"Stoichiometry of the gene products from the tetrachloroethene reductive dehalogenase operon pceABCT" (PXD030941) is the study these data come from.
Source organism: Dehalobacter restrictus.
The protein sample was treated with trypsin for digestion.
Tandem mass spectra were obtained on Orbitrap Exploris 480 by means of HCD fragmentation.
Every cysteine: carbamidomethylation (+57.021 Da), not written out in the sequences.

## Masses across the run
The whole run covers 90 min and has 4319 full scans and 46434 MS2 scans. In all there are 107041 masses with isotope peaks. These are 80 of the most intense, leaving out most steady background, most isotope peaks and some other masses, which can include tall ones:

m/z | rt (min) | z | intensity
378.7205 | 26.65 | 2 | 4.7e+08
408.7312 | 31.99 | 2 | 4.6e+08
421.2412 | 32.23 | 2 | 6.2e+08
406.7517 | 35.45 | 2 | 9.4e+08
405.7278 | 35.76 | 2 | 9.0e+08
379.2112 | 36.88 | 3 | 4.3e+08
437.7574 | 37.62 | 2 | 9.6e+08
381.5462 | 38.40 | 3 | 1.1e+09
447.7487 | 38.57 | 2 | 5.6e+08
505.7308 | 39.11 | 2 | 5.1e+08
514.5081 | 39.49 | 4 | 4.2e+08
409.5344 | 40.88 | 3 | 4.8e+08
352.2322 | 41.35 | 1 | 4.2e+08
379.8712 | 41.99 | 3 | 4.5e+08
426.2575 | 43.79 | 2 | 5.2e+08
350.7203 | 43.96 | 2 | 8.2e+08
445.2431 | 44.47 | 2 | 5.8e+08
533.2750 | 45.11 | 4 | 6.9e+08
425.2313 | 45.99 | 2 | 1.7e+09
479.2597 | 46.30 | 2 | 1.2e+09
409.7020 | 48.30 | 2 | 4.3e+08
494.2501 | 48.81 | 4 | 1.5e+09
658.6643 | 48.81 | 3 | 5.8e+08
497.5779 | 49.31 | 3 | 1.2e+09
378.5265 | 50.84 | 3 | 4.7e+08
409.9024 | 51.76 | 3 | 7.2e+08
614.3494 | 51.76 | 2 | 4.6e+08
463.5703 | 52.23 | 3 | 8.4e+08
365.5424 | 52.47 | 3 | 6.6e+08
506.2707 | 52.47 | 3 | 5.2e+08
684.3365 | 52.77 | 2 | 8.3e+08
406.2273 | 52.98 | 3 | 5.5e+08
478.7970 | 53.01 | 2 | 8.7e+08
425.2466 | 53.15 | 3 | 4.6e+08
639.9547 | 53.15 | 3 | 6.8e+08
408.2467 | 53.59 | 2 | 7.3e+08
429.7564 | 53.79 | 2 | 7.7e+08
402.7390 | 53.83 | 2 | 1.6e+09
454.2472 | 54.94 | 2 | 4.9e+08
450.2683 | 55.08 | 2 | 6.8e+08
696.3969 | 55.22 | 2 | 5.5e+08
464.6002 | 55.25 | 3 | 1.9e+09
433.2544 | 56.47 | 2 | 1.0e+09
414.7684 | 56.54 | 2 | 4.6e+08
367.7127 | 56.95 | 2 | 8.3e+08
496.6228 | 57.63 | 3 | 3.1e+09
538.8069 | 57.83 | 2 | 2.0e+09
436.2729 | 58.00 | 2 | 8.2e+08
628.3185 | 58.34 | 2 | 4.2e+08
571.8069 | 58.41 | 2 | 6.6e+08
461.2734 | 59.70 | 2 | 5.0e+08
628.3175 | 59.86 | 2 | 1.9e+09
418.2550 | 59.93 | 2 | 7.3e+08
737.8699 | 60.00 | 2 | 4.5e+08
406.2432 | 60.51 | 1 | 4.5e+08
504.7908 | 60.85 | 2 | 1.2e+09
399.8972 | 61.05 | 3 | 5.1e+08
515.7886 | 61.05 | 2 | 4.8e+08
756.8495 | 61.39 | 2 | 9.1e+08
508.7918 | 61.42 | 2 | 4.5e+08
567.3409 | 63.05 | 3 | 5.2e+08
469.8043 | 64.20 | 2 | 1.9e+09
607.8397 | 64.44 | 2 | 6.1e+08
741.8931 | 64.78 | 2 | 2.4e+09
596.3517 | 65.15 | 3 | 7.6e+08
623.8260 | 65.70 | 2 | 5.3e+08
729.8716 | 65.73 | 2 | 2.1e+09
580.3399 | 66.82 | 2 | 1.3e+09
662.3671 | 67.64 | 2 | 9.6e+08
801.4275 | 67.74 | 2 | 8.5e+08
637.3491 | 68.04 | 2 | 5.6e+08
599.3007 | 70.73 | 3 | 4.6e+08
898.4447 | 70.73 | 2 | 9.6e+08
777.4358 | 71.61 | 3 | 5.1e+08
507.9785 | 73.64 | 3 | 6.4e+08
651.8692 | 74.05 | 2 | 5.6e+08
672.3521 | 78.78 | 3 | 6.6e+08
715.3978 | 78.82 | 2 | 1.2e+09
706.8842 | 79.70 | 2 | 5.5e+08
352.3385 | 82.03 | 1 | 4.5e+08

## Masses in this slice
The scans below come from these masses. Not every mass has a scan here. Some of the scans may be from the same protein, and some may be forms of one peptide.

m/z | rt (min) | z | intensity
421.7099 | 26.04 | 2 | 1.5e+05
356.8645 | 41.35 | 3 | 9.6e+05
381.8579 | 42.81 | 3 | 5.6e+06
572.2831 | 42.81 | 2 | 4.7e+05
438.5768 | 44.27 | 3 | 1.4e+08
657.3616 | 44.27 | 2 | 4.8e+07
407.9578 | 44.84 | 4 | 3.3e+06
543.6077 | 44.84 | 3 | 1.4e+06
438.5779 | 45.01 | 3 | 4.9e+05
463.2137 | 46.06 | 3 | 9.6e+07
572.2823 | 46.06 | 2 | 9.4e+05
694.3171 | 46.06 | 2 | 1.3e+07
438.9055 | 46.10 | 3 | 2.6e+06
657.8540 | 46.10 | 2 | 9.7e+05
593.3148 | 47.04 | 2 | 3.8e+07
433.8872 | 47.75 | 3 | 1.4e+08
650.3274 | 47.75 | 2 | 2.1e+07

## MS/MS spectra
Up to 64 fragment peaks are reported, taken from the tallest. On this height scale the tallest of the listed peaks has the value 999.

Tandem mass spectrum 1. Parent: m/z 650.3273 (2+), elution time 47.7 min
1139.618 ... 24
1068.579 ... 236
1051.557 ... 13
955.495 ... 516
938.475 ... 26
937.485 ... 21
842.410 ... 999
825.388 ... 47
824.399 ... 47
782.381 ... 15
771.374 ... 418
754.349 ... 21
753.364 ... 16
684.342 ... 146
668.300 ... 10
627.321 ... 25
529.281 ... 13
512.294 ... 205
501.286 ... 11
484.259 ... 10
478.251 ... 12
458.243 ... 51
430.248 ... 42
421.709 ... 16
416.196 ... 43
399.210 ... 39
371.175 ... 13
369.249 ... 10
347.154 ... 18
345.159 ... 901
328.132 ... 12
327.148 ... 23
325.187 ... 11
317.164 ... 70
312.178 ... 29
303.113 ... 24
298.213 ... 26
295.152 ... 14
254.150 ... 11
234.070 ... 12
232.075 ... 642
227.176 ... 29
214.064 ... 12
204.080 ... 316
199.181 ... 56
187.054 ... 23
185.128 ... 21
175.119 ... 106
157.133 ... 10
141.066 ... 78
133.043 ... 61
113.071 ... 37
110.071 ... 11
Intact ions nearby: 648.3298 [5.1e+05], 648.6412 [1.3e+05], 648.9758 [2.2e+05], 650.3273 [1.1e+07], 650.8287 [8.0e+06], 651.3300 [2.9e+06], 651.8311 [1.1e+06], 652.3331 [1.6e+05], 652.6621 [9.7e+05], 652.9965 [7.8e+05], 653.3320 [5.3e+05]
Fragment assignments:
- y1 +R, 175.119
- y2 +H, 312.178
- y3 +S, 399.210
- y4 +L, 512.294
- y5 +D, 627.321
- y6 +G, 684.342
- y7 +S, 771.374
- y8 +A, 842.410
- y8++, 421.709
- y9 +I, 955.495
- y9++, 478.251
- y10 +L, 1068.579
- y11 +A, 1139.618
- b2 +CA, 232.075
- b3 +L, 345.159
- b4 +I, 458.243
- b5 +A, 529.281
- y2-NH3, 295.152
- y7-H2O, 753.364
- y7-NH3, 754.349
- y8-H2O, 824.399
- y8-NH3, 825.388
- y9-H2O, 937.485
- y9-NH3, 938.475
- y10-NH3, 1051.557
- b2-H2O, 214.064
- b3-H2O, 327.148
- a1, 133.043
- a2, 204.080
- a3, 317.164
- a4, 430.248
- a5, 501.286
- internal AL-CO, 157.133
- internal AL, 185.128
- internal LI-CO, 199.181
- internal LI, 227.176
- internal ALI, 298.213
- internal ALIA, 369.249
- immonium H, 110.071
Proposed sequence: CALIASGDLSHR, low, 50% or CALLASGDLSHR, low, 50%
From: AMMECR1 domain-containing protein (Q6EXA5)

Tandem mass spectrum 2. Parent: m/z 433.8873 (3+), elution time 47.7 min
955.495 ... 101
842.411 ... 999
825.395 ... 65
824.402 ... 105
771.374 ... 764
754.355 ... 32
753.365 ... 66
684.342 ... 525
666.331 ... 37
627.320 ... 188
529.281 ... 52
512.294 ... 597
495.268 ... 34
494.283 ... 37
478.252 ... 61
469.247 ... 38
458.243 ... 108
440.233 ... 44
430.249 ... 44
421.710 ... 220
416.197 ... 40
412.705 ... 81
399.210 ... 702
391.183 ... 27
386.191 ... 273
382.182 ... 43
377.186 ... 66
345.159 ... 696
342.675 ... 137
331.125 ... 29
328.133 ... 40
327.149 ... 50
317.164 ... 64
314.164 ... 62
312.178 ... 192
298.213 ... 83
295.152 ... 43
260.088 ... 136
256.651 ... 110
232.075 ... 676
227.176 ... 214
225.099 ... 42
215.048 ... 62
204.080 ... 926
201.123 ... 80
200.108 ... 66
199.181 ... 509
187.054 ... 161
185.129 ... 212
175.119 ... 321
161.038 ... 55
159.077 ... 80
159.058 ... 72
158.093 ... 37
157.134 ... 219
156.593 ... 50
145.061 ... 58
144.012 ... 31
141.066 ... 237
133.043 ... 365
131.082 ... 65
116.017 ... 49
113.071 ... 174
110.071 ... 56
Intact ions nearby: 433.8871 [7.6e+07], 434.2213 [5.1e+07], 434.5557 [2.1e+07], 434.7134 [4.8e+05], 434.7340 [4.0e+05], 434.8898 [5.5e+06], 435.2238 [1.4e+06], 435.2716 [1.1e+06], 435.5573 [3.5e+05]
Fragment assignments:
- y1 +R, 175.119
- y2 +H, 312.178
- y2++, 156.593
- y3 +S, 399.210
- y3++, 200.108
- y4 +L, 512.294
- y4++, 256.651
- y5 +D, 627.320
- y5++, 314.164
- y6 +G, 684.342
- y6++, 342.675
- y7 +S, 771.374
- y7++, 386.191
- y8 +A, 842.411
- y8++, 421.710
- y9 +I, 955.495
- y9++, 478.252
- b2 +CA, 232.075
- b3 +L, 345.159
- b4 +I, 458.243
- b5 +A, 529.281
- y1-NH3, 158.093
- y2-NH3, 295.152
- y3-NH3, 382.182
- y4-H2O, 494.283
- y4-NH3, 495.268
- y6-H2O, 666.331
- y7-H2O, 753.365
- y7-NH3, 754.355
- y7-H2O++, 377.186
- y8-H2O, 824.402
- y8-H2O++, 412.705
- y9-H2O++, 469.247
- b3-H2O, 327.149
- b4-H2O, 440.233
- a1, 133.043
- a2, 204.080
- a3, 317.164
- a4, 430.249
- internal AS-CO, 131.082
- internal AS-H2O, 141.066
- internal SG, 145.061
- internal AL-CO, 157.134
- internal AS, 159.077
- internal AL, 185.129
- internal LI-CO, 199.181
- internal LS, 201.123
- internal SH, 225.099
- internal LI, 227.176
- internal SGD, 260.088
- internal ALI, 298.213
- internal ASGD, 331.125
- immonium H, 110.071
Proposed sequence: CALIASGDLSHR, low, 50% or CALLASGDLSHR, low, 50%
From: AMMECR1 domain-containing protein (Q6EXA5)

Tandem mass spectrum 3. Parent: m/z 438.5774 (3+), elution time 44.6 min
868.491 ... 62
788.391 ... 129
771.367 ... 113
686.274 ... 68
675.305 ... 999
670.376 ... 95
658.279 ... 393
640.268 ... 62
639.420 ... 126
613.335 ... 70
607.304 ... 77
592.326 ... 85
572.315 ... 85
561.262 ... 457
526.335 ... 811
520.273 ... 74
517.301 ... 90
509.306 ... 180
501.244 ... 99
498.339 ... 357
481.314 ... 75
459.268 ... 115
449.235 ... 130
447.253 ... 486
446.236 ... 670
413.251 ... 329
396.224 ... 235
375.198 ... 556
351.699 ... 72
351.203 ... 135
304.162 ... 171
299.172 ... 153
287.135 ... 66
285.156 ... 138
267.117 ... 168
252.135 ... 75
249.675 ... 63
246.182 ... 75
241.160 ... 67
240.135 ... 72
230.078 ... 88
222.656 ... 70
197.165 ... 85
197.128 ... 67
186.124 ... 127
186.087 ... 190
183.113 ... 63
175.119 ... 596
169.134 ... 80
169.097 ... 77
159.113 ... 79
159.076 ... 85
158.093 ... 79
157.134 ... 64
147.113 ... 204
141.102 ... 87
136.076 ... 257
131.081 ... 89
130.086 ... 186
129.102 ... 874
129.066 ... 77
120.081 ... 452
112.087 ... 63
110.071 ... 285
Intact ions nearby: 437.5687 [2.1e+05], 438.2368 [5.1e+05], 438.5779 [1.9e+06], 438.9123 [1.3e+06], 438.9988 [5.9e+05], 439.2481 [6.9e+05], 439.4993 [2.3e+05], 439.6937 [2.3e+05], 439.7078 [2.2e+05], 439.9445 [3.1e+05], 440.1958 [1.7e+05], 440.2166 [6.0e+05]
Fragment assignments:
- y1 +R, 175.119
- y2 +E, 304.162
- y3 +A, 375.198
- y4 +A, 446.236
- y5 +D, 561.262
- y6 +N, 675.305
- y7 +L, 788.391
- b4, 413.251
- b5 +I, 526.335
- b6 +L, 639.420
- b8 +ND, 868.491
- y1-NH3, 158.093
- y2-NH3, 287.135
- y6-NH3, 658.279
- y7-NH3, 771.367
- b4-NH3, 396.224
- b5-NH3, 509.306
- a5, 498.339
- internal GQ, 186.087
- internal ND, 230.078
- internal VGQ, 285.156
- internal GQI, 299.172
- immonium R-NH3, 112.087
Proposed sequence: KVGQILNDAAER, very high, 99%
From: AMMECR1 domain-containing protein (Q6EXA5)

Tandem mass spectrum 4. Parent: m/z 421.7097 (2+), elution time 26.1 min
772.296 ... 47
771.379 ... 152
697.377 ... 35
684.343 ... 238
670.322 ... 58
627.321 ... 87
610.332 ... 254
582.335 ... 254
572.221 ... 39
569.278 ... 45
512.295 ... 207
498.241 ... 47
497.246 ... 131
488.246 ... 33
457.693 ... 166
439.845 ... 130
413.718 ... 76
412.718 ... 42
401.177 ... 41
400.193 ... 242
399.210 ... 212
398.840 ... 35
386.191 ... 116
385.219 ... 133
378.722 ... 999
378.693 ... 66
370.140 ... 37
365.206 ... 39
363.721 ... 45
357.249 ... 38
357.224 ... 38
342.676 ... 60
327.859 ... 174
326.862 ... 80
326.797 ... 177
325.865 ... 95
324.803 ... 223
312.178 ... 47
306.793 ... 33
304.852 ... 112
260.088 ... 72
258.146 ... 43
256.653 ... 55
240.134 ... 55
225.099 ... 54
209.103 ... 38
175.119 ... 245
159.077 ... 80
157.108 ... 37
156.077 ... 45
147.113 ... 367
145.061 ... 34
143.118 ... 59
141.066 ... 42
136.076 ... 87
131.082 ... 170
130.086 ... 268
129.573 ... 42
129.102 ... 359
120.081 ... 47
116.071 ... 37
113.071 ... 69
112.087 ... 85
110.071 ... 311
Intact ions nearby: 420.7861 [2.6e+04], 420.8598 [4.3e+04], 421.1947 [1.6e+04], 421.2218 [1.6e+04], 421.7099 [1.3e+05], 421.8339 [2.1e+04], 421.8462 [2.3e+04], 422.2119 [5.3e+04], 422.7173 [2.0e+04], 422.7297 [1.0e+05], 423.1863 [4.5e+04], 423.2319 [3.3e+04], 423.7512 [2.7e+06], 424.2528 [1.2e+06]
Fragment assignments:
- y1 +R, 175.119
- y2 +H, 312.178
- y3 +S, 399.210
- y4 +L, 512.295
- y4++, 256.653
- y5 +D, 627.321
- y6 +G, 684.343
- y6++, 342.676
- y7 +S, 771.379
- y7++, 386.191
- b2 +AS, 159.077
- y1-H2O, 157.108
- b2-H2O, 141.066
- a2, 131.082
- internal SGD, 260.088
- immonium H, 110.071
- immonium R-NH3, 112.087
Proposed sequence: ASGDLSHR, very high, 99%
From: AMMECR1 domain-containing protein (Q6EXA5)

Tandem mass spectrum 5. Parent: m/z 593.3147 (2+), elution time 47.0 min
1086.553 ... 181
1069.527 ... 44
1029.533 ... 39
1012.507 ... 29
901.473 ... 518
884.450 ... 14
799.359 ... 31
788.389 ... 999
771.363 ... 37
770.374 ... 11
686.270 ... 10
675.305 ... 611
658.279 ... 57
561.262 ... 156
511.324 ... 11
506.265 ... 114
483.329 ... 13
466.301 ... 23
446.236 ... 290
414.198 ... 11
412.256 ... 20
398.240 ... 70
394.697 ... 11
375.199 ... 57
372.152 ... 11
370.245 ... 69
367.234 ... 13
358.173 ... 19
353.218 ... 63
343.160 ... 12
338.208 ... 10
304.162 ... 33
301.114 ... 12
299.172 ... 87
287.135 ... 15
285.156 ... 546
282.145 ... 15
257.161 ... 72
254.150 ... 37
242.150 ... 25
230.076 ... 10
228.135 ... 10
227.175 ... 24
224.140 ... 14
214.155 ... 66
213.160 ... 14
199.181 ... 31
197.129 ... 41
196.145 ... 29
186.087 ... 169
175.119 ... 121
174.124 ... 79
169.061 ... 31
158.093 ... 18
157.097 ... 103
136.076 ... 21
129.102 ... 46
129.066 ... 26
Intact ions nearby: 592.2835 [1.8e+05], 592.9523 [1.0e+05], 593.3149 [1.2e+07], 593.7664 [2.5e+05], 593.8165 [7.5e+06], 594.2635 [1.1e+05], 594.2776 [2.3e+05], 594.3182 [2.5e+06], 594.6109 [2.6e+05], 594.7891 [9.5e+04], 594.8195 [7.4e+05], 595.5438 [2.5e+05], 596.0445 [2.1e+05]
Against scan 3, this peptide measures about 128.10 Da lighter. Recurring here: that scan's y1, y2, y3, y4, y5, y6 and y7. Shifted by that mass: that scan's b4 to 285.156 (b3 here), b5 to 398.240 (b4 here), b6 to 511.324 (b5 here).
Fragment assignments:
- y1 +R, 175.119
- y2 +E, 304.162
- y3 +A, 375.199
- y4 +A, 446.236
- y5 +D, 561.262
- y6 +N, 675.305
- y7 +L, 788.389
- y7++, 394.697
- y8 +I, 901.473
- y9 +Q, 1029.533
- y10 +G, 1086.553
- b2 +VG, 157.097
- b3 +Q, 285.156
- b4 +I, 398.240
- b5 +L, 511.324
- y1-NH3, 158.093
- y2-NH3, 287.135
- y3-NH3, 358.173
- y6-NH3, 658.279
- y7-H2O, 770.374
- y7-NH3, 771.363
- y8-NH3, 884.450
- y9-NH3, 1012.507
- y9-H2O++, 506.265
- y10-NH3, 1069.527
- a2, 129.102
- a3, 257.161
- a4, 370.245
- a5, 483.329
- internal GQ, 186.087
- internal IL-CO, 199.181
- internal QI-CO, 214.155
- internal IL, 227.175
- internal LN, 228.135
- internal ND, 230.076
- internal QI, 242.150
- internal GQI, 299.172
- internal NDA, 301.114
- internal LND, 343.160
- internal NDAA, 372.152
- internal GQIL, 412.256
- internal LNDA, 414.198
Proposed sequence: VGQILNDAAER, very high, 99%
From: AMMECR1 domain-containing protein (Q6EXA5)

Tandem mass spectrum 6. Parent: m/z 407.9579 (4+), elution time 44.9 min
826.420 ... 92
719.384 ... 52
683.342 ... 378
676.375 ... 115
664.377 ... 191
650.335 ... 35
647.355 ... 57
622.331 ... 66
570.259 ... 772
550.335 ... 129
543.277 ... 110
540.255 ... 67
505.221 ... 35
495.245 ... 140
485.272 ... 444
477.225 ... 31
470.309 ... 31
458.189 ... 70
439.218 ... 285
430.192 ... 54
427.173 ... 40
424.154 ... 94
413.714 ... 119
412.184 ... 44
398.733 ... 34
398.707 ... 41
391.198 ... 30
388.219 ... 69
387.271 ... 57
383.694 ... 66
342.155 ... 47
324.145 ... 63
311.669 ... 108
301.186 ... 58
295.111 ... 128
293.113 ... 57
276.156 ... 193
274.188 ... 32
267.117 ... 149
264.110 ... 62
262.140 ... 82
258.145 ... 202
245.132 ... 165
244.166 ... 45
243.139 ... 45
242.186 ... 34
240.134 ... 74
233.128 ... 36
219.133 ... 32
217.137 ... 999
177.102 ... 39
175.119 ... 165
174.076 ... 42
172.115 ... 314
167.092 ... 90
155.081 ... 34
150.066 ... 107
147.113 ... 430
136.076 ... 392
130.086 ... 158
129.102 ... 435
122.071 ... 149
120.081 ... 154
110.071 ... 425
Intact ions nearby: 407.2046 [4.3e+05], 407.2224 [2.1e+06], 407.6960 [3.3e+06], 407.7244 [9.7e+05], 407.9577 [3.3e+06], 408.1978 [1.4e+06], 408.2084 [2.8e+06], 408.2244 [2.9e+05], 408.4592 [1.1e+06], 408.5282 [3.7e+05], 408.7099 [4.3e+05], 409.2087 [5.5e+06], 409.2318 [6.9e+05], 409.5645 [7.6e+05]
Fragment assignments:
- y1 +K, 147.113
- y2 +P, 244.166
- y3 +G, 301.186
- y4 +S, 388.219
- y5 +P, 485.272
- y5++, 243.139
- y6 +H, 622.331
- y6++, 311.669
- y8 +GF, 826.420
- y8++, 413.714
- y9++ +Y, 495.245
- b2 +LK, 242.186
- b5 +EDG, 543.277
- y1-H2O, 129.102
- y1-NH3, 130.086
- internal GFH, 342.155
- internal KEDG, 430.192
- internal YGFH, 505.221
- immonium H, 110.071
- immonium F, 120.081
- immonium Y, 136.076
Proposed sequence: LKEDGPYGFHPSGPK, very high, 99%
From: AMMECR1 domain-containing protein (Q6EXA5)

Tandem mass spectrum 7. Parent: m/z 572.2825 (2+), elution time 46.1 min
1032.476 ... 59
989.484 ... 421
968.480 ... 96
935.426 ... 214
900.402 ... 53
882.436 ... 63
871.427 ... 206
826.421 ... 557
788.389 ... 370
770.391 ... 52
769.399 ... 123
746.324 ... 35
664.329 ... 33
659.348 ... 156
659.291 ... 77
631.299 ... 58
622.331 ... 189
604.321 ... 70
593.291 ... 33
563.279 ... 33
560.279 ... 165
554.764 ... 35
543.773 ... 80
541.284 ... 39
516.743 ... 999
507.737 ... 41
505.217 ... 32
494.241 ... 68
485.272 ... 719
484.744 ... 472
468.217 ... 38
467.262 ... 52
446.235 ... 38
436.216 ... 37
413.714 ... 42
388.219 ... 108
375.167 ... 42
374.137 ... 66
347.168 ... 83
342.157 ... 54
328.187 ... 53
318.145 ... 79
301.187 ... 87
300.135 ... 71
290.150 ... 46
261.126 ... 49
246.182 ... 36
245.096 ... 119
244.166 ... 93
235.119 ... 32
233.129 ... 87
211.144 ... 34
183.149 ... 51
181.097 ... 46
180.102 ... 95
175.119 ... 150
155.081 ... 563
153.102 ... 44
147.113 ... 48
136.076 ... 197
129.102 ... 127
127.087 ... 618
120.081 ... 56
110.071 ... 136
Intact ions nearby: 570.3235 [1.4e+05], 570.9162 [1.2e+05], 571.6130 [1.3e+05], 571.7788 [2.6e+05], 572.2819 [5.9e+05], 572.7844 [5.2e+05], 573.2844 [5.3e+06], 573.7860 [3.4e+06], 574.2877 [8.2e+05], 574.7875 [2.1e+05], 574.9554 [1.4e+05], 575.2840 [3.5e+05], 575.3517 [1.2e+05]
Relative to scan 6, this peptide measures about 485.25 Da lighter. Shared peaks include scan 6's y1, y2, y3, y4, y5, y6, y8 and y8++.
Fragment assignments:
- y1 +K, 147.113
- y2 +P, 244.166
- y3 +G, 301.187
- y4 +S, 388.219
- y5 +P, 485.272
- y6 +H, 622.331
- y7 +F, 769.399
- y8 +G, 826.421
- y8++, 413.714
- y9 +Y, 989.484
- y10++ +P, 543.773
- b2 +GP, 155.081
- b3 +Y, 318.145
- b4 +G, 375.167
- b6 +FH, 659.291
- b9 +PSG, 900.402
- y1-H2O, 129.102
- y5-H2O, 467.262
- y6-H2O, 604.321
- b3-H2O, 300.135
- a2, 127.087
- a3, 290.150
- a6, 631.299
- precursor-H2O++, 563.279
- internal PY-CO, 233.129
- internal HP, 235.119
- internal PY, 261.126
- internal GFH, 342.157
- internal YGFH, 505.217
- immonium H, 110.071
- immonium F, 120.081
- immonium Y, 136.076
Proposed sequence: GPYGFHPSGPK, very high, 99%
From: AMMECR1 domain-containing protein (Q6EXA5)

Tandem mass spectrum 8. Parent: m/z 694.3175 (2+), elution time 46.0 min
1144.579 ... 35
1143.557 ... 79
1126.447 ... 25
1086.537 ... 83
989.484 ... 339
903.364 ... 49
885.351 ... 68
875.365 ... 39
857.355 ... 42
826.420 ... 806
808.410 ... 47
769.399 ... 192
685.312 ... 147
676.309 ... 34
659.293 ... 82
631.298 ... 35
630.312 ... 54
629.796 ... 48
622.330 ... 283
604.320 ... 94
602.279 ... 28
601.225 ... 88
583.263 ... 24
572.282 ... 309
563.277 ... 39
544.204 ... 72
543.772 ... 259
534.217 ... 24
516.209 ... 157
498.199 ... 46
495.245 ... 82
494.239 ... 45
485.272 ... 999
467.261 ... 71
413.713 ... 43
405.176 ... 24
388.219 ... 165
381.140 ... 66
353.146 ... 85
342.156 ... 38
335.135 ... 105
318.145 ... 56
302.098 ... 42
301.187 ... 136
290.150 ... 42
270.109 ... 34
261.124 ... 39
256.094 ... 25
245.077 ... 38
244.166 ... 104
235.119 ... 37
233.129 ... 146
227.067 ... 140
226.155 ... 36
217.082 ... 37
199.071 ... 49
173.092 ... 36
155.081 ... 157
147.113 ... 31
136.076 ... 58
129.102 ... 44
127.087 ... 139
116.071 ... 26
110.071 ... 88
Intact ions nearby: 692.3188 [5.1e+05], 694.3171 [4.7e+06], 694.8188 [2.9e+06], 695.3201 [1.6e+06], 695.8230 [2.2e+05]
Against scan 6, the neutral mass is about 241.18 Da lighter. Shared peaks include scan 6's y2, y3, y4, y5, y6, y8, y8++ and y9++. Shifted by that mass: scan 6's b5 to 302.098 (b3 here).
Fragment assignments:
- y1 +K, 147.113
- y2 +P, 244.166
- y3 +G, 301.187
- y4 +S, 388.219
- y5 +P, 485.272
- y6 +H, 622.330
- y7 +F, 769.399
- y8 +G, 826.420
- y8++, 413.713
- y9 +Y, 989.484
- y9++, 495.245
- y10 +P, 1086.537
- y10++, 543.772
- y11 +G, 1143.557
- y11++, 572.282
- y12++ +D, 629.796
- b2 +ED, 245.077
- b3 +G, 302.098
- b8, 903.364
- y1-H2O, 129.102
- y2-H2O, 226.155
- y5-H2O, 467.261
- y6-H2O, 604.320
- y8-H2O, 808.410
- y11-H2O++, 563.277
- b2-H2O, 227.067
- b4-H2O, 381.140
- b5-H2O, 544.204
- b6-H2O, 601.225
- b8-H2O, 885.351
- a2, 217.082
- a8, 875.365
- precursor-H2O++, 685.312
- internal GP-CO, 127.087
- internal GP, 155.081
- internal PY-CO, 233.129
- internal HP, 235.119
- internal PY, 261.124
- internal DGP, 270.109
- internal GPY, 318.145
- internal GFH, 342.156
- immonium H, 110.071
- immonium Y, 136.076
Proposed sequence: EDGPYGFHPSGPK, very high, 99%
From: AMMECR1 domain-containing protein (Q6EXA5)

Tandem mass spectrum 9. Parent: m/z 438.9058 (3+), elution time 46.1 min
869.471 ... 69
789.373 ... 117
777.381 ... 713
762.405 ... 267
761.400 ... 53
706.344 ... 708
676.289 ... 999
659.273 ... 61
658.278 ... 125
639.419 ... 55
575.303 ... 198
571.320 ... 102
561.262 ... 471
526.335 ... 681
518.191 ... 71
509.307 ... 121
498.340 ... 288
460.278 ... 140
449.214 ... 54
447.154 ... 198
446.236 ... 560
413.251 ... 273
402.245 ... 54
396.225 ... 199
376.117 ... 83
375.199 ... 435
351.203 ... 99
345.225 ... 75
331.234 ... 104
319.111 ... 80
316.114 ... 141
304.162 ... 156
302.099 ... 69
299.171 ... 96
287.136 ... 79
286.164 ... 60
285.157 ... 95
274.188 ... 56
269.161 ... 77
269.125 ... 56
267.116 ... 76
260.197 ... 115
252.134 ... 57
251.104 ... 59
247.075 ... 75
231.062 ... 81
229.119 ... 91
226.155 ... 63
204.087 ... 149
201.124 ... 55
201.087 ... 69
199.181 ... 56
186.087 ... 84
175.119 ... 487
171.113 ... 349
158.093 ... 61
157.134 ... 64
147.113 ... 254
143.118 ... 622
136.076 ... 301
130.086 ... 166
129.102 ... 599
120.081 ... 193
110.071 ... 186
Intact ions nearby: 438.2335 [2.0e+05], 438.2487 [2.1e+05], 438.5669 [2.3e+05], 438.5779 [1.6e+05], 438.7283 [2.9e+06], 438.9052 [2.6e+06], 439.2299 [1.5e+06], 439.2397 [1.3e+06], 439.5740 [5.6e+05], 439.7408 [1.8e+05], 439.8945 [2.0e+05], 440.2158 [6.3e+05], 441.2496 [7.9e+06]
Compared with scan 3, the neutral mass is about 0.99 Da heavier. Shared peaks include scan 3's b4, b5, b6, y1, y2, y3, y4 and y5. Moved by the same mass: that scan's b8 to 869.471, y6 to 676.289, y7 to 789.373.
Fragment assignments:
- y1 +R, 175.119
- y2 +E, 304.162
- y3 +A, 375.199
- y4 +A, 446.236
- y5 +D, 561.262
- y6 +N[Deamidated], 676.289
- y7 +L, 789.373
- b4, 413.251
- b5 +I, 526.335
- b6 +L, 639.419
- b8 +N[Deamidated]D, 869.471
- y1-NH3, 158.093
- y2-NH3, 287.136
- y6-H2O, 658.278
- b4-NH3, 396.225
- b5-NH3, 509.307
- a5, 498.340
- internal VGQ, 285.157
- internal GQI, 299.171
- internal N[Deamidated]DA, 302.099
Proposed sequence: KVGQILN[Deamidated]DAAER, very high, 99%
From: AMMECR1 domain-containing protein (Q6EXA5)

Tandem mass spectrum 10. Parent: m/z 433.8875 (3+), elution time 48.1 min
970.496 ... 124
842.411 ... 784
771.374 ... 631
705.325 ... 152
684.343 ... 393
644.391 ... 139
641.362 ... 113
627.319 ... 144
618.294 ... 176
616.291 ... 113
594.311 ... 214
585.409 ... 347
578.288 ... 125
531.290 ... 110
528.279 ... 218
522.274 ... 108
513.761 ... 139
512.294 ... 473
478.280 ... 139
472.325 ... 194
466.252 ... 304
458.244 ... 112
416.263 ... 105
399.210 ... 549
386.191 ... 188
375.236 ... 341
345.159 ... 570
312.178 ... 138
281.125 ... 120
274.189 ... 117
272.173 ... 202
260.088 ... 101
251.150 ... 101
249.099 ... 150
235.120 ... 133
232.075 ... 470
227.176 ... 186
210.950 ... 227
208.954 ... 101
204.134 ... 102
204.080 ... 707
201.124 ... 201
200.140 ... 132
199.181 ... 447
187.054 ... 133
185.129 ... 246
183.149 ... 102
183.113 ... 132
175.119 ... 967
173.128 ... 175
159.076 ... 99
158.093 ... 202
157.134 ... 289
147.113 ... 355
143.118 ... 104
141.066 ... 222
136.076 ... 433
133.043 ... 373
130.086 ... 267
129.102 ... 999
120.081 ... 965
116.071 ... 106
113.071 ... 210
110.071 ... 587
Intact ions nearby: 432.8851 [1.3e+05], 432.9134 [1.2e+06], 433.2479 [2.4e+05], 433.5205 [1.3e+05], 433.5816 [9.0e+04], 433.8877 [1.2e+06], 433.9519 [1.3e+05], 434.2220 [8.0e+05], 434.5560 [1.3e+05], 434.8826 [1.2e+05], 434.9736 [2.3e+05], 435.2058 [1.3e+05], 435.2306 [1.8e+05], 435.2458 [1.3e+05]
Fragment assignments:
- y1 +R, 175.119
- y2 +H, 312.178
- y3 +S, 399.210
- y4 +L, 512.294
- y5 +D, 627.319
- y6 +G, 684.343
- y7 +S, 771.374
- y7++, 386.191
- y8 +A, 842.411
- b2 +CA, 232.075
- b3 +L, 345.159
- b4 +I, 458.244
- y1-NH3, 158.093
- a1, 133.043
- a2, 204.080
- internal AS-H2O, 141.066
- internal AL-CO, 157.134
- internal AS, 159.076
- internal LS-CO, 173.128
- internal LS-H2O, 183.113
- internal AL, 185.129
- internal LI-CO, 199.181
- internal LS, 201.124
- internal LI, 227.176
- internal SGD, 260.088
- immonium H, 110.071
Proposed sequence: CALIASGDLSHR, low, 50% or CALLASGDLSHR, low, 50%
From: AMMECR1 domain-containing protein (Q6EXA5)

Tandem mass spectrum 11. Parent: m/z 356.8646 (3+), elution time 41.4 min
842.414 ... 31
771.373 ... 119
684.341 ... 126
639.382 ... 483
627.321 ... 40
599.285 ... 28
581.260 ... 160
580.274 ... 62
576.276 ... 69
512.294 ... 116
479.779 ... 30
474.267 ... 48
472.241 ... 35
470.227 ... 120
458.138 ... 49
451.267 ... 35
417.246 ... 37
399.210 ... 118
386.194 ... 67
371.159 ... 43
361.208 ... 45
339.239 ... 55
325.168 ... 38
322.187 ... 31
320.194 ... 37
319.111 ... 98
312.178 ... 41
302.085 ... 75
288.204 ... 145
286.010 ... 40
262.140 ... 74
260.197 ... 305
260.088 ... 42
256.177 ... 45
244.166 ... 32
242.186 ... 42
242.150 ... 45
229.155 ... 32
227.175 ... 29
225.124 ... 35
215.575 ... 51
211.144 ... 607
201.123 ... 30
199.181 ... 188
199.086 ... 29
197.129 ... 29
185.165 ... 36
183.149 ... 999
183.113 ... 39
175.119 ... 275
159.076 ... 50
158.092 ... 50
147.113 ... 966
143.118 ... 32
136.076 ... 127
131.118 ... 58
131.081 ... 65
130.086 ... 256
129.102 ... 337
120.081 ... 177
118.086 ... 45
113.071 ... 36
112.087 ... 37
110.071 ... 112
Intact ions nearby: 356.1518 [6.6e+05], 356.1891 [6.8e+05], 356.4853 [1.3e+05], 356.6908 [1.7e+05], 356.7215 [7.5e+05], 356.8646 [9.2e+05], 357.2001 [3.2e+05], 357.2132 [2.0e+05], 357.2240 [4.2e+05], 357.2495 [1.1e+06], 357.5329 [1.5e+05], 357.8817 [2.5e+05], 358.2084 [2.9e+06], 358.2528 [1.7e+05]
Fragment assignments:
- y1 +R, 175.119
- y2 +H, 312.178
- y3 +S, 399.210
- y4 +L, 512.294
- y5 +D, 627.321
- y6 +G, 684.341
- y7 +S, 771.373
- y7++, 386.194
- y8 +A, 842.414
- b2 +LI, 227.175
- y1-NH3, 158.092
- a2, 199.181
- immonium H, 110.071
- immonium R-NH3, 112.087
Proposed sequence: LIASGDLSHR, low, 50% or LLASGDLSHR, low, 50%
From: AMMECR1 domain-containing protein (Q6EXA5)

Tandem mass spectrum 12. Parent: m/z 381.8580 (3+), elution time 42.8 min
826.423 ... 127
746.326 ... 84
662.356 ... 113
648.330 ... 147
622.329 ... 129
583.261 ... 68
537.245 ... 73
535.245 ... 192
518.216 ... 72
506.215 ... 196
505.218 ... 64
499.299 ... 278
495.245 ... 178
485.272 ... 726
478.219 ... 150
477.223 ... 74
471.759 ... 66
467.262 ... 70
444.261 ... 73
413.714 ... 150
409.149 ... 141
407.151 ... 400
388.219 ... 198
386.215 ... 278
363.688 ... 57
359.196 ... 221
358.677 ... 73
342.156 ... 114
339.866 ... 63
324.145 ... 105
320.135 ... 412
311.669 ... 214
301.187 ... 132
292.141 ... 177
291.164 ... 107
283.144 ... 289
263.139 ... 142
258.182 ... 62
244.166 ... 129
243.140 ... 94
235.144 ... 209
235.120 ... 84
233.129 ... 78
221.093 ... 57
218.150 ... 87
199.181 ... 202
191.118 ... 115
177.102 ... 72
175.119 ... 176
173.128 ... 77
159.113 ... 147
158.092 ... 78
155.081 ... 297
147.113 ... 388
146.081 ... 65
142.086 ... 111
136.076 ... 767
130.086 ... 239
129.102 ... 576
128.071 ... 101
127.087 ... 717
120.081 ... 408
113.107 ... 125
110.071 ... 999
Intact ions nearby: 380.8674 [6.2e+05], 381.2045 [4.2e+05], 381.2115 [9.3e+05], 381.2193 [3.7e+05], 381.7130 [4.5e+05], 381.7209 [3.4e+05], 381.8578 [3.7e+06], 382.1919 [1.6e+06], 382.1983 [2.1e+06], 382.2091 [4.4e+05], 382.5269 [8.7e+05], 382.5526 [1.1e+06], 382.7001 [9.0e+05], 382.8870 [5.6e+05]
Same neutral mass as scan 7, in a different charge state, but 3 min earlier. The peaks in common include that scan's y1, y2, y3, y4, y5, y6, y8 and y8++.
Fragment assignments:
- y1 +K, 147.113
- y2 +P, 244.166
- y3 +G, 301.187
- y4 +S, 388.219
- y5 +P, 485.272
- y5++, 243.140
- y6 +H, 622.329
- y6++, 311.669
- y8 +GF, 826.423
- y8++, 413.714
- y9++ +Y, 495.245
- b2 +GP, 155.081
- y1-H2O, 129.102
- y1-NH3, 130.086
- y5-H2O, 467.262
- a2, 127.087
- internal YG, 221.093
- internal HP, 235.120
- internal GFH, 342.156
- internal YGFH, 505.218
- immonium H, 110.071
- immonium F, 120.081
- immonium Y, 136.076
Proposed sequence: GPYGFHPSGPK, very high, 99%
From: AMMECR1 domain-containing protein (Q6EXA5)

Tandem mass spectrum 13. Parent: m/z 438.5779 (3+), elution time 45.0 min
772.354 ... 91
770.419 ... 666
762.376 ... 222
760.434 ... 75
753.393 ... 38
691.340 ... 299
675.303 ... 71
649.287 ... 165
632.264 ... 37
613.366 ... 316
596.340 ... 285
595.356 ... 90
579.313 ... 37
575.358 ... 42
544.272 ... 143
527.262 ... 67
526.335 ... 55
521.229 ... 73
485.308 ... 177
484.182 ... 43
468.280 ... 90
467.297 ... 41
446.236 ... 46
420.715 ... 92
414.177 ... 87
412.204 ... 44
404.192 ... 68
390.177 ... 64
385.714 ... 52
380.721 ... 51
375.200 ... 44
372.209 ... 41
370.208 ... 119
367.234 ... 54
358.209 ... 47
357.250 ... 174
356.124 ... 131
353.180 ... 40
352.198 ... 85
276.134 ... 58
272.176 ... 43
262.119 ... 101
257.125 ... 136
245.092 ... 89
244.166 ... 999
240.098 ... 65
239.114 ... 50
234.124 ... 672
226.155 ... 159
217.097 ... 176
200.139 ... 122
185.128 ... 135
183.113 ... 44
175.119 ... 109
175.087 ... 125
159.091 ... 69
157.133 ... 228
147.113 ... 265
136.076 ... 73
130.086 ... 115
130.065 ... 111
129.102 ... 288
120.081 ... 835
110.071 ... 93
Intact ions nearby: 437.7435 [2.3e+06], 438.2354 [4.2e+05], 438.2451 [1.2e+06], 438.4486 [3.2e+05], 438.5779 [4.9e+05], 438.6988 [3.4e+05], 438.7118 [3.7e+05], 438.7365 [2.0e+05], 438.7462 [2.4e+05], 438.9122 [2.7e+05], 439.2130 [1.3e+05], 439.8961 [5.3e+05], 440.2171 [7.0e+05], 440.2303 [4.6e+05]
Same precursor as scan 3 and at about the same time. The peaks in common include scan 3's b5, y1, y3, y4 and y6.
Fragment assignments:
- y1 +R, 175.119
- y3 +AE, 375.200
- y4 +A, 446.236
- y6 +ND, 675.303
- b5, 526.335
Proposed sequence: KVGQILNDAAER, high, 90%
From: AMMECR1 domain-containing protein (Q6EXA5)
Further peaks fit a co-eluting peptide: NFQQLPK, 2+, precursor 437.74. Ions: y1 147.113, y2 244.166, b2 262.119, y3 357.250, b3 390.177, y4 485.308, y5 613.366, y6 760.434

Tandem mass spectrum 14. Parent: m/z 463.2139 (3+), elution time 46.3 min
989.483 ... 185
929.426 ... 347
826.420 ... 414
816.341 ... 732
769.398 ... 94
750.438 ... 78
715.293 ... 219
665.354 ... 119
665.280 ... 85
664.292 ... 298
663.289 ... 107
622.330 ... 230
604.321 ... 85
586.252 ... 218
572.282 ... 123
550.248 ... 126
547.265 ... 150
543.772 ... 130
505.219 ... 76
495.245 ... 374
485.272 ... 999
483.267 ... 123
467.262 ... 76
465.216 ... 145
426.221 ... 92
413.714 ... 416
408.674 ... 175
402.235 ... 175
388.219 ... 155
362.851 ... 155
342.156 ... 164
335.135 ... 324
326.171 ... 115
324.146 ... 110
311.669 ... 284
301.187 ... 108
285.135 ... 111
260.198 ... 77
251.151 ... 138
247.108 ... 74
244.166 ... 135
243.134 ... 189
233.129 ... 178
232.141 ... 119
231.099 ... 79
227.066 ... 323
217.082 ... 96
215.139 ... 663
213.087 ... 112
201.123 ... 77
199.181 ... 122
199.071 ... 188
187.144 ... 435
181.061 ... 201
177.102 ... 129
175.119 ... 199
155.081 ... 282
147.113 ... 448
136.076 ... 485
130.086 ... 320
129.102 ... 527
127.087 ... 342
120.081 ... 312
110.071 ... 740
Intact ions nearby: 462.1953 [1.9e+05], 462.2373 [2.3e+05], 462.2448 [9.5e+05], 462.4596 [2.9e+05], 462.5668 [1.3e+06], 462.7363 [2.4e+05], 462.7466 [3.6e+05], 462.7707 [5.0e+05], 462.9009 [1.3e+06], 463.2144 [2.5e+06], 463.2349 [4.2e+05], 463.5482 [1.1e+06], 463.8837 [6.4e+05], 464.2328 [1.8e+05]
Same neutral mass as scan 8, at another charge and at about the same time. The peaks in common include scan 8's y6, y7, y8, y8++, y9, y9++, y10++ and y11++.
Fragment assignments:
- y1 +K, 147.113
- y2 +P, 244.166
- y3 +G, 301.187
- y4 +S, 388.219
- y5 +P, 485.272
- y6 +H, 622.330
- y6++, 311.669
- y7 +F, 769.398
- y8 +G, 826.420
- y8++, 413.714
- y9 +Y, 989.483
- y9++, 495.245
- y10++ +P, 543.772
- y10+++, 362.851
- y11++ +G, 572.282
- y1-H2O, 129.102
- y1-NH3, 130.086
- y5-H2O, 467.262
- y6-H2O, 604.321
- b2-H2O, 227.066
- a2, 217.082
- internal GP-CO, 127.087
- internal GP, 155.081
- internal FH, 285.135
- internal GFH, 342.156
- internal PYGF, 465.216
- internal YGFH, 505.219
- immonium H, 110.071
- immonium F, 120.081
- immonium Y, 136.076
Proposed sequence: EDGPYGFHPSGPK, very high, 99%
From: AMMECR1 domain-containing protein (Q6EXA5)

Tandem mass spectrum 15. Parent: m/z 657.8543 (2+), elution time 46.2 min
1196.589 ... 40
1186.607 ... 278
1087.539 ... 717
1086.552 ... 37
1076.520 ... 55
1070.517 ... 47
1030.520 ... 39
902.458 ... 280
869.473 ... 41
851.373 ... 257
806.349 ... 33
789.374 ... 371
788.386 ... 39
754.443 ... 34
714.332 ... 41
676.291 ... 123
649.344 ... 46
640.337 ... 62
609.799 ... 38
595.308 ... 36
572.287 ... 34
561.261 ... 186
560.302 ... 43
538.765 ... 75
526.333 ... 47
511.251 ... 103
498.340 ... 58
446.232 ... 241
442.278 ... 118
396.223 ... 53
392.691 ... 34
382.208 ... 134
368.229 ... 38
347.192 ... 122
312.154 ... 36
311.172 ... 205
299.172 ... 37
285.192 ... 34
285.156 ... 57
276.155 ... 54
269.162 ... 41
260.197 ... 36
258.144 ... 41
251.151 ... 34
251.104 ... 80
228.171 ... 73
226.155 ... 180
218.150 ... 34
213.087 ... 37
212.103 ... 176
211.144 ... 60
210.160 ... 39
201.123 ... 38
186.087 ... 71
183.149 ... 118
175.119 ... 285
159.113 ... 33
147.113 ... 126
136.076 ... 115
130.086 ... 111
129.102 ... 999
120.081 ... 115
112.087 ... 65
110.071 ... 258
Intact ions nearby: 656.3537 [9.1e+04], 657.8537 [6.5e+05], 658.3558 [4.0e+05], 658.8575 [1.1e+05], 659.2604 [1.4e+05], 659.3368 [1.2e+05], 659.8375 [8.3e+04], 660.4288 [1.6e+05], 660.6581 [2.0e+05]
The same neutral mass as scan 9, in a different charge state and at about the same time. The peaks in common include scan 9's b5, b8, y1, y4, y5, y6 and y7.
Fragment assignments:
- y1 +R, 175.119
- y4 +AAE, 446.232
- y5 +D, 561.261
- y6 +N[Deamidated], 676.291
- y7 +L, 789.374
- y8 +I, 902.458
- y9 +Q, 1030.520
- y10 +G, 1087.539
- y11 +V, 1186.607
- b2 +KV, 228.171
- b3 +G, 285.192
- b5 +QI, 526.333
- b7 +LN[Deamidated], 754.443
- b8 +D, 869.473
- y10-NH3, 1070.517
- b2-H2O, 210.160
- b2-NH3, 211.144
- b4-NH3, 396.223
- a5, 498.340
- precursor-NH3++, 649.344
- internal VGQ, 285.156
- internal GQI, 299.172
- immonium R-NH3, 112.087
Proposed sequence: KVGQILN[Deamidated]DAAER, very high, 99%
From: AMMECR1 domain-containing protein (Q6EXA5)

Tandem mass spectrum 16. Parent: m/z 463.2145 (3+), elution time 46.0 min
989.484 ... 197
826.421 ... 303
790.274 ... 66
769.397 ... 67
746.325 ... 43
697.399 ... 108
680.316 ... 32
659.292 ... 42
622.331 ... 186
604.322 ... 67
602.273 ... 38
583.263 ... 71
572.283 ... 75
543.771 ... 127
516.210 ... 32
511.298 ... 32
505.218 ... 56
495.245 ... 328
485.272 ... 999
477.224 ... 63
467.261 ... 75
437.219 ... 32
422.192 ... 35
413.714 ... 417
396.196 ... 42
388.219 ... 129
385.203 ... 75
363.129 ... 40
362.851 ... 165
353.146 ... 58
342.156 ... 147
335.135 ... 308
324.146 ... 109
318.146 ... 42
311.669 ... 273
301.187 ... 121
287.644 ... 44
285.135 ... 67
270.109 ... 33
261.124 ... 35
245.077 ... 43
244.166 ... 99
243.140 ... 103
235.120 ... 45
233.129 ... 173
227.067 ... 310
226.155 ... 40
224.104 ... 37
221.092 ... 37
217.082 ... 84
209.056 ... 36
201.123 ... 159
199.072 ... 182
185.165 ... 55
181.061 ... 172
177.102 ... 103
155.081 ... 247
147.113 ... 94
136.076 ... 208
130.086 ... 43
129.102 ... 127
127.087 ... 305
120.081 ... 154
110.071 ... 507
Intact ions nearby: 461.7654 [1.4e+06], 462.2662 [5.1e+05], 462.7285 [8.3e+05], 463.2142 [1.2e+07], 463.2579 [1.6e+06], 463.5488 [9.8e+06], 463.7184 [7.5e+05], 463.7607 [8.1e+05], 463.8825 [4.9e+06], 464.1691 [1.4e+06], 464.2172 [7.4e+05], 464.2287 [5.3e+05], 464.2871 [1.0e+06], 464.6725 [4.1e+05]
Same neutral mass as scan 8, in a different charge state and at about the same time. Shared peaks include scan 8's y6, y7, y8, y8++, y9, y9++, y10++ and y11++.
Fragment assignments:
- y1 +K, 147.113
- y2 +P, 244.166
- y3 +G, 301.187
- y4 +S, 388.219
- y5 +P, 485.272
- y5++, 243.140
- y6 +H, 622.331
- y6++, 311.669
- y7 +F, 769.397
- y7++, 385.203
- y8 +G, 826.421
- y8++, 413.714
- y9 +Y, 989.484
- y9++, 495.245
- y10++ +P, 543.771
- y10+++, 362.851
- y11++ +G, 572.283
- b2 +ED, 245.077
- y1-H2O, 129.102
- y1-NH3, 130.086
- y2-H2O, 226.155
- y5-H2O, 467.261
- y6-H2O, 604.322
- b2-H2O, 227.067
- a2, 217.082
- internal GP-CO, 127.087
- internal GP, 155.081
- internal YG, 221.092
- internal PY-CO, 233.129
- internal HP, 235.120
- internal PY, 261.124
- internal DGP, 270.109
- internal FH, 285.135
- internal GPY, 318.146
- internal GFH, 342.156
- internal YGFH, 505.218
- internal PYGFH, 602.273
- immonium H, 110.071
- immonium F, 120.081
- immonium Y, 136.076
Proposed sequence: EDGPYGFHPSGPK, very high, 99%
From: AMMECR1 domain-containing protein (Q6EXA5)

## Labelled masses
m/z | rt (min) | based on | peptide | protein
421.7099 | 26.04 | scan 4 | ASGDLSHR | AMMECR1 domain-containing protein (Q6EXA5)
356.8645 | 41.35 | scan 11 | LIASGDLSHR (I or L uncertain) | AMMECR1 domain-containing protein (Q6EXA5)
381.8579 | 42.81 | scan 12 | GPYGFHPSGPK | AMMECR1 domain-containing protein (Q6EXA5)
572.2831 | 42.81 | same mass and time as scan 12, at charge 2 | GPYGFHPSGPK | AMMECR1 domain-containing protein (Q6EXA5)
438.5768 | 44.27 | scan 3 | KVGQILNDAAER | AMMECR1 domain-containing protein (Q6EXA5)
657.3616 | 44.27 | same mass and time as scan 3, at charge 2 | KVGQILNDAAER | AMMECR1 domain-containing protein (Q6EXA5)
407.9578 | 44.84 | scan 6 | LKEDGPYGFHPSGPK | AMMECR1 domain-containing protein (Q6EXA5)
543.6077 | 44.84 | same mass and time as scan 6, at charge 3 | LKEDGPYGFHPSGPK | AMMECR1 domain-containing protein (Q6EXA5)
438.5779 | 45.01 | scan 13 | KVGQILNDAAER | AMMECR1 domain-containing protein (Q6EXA5)
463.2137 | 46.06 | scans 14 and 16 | EDGPYGFHPSGPK | AMMECR1 domain-containing protein (Q6EXA5)
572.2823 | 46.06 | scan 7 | GPYGFHPSGPK | AMMECR1 domain-containing protein (Q6EXA5)
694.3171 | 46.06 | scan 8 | EDGPYGFHPSGPK | AMMECR1 domain-containing protein (Q6EXA5)
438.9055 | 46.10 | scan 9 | KVGQILN[Deamidated]DAAER | AMMECR1 domain-containing protein (Q6EXA5)
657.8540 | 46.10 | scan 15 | KVGQILN[Deamidated]DAAER | AMMECR1 domain-containing protein (Q6EXA5)
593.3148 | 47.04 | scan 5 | VGQILNDAAER | AMMECR1 domain-containing protein (Q6EXA5)
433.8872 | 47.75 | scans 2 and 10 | CALIASGDLSHR (I or L uncertain) | AMMECR1 domain-containing protein (Q6EXA5)
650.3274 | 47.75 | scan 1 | CALIASGDLSHR (I or L uncertain) | AMMECR1 domain-containing protein (Q6EXA5)

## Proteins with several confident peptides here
- Scans 1, 2, 3, 4, 5, 6, 7, 8, 9, 10, 11, 12, 13, 14, 15 and 16: 8 peptides of AMMECR1 domain-containing protein (Q6EXA5). These scans cover residues 147-185 of its 420 residues.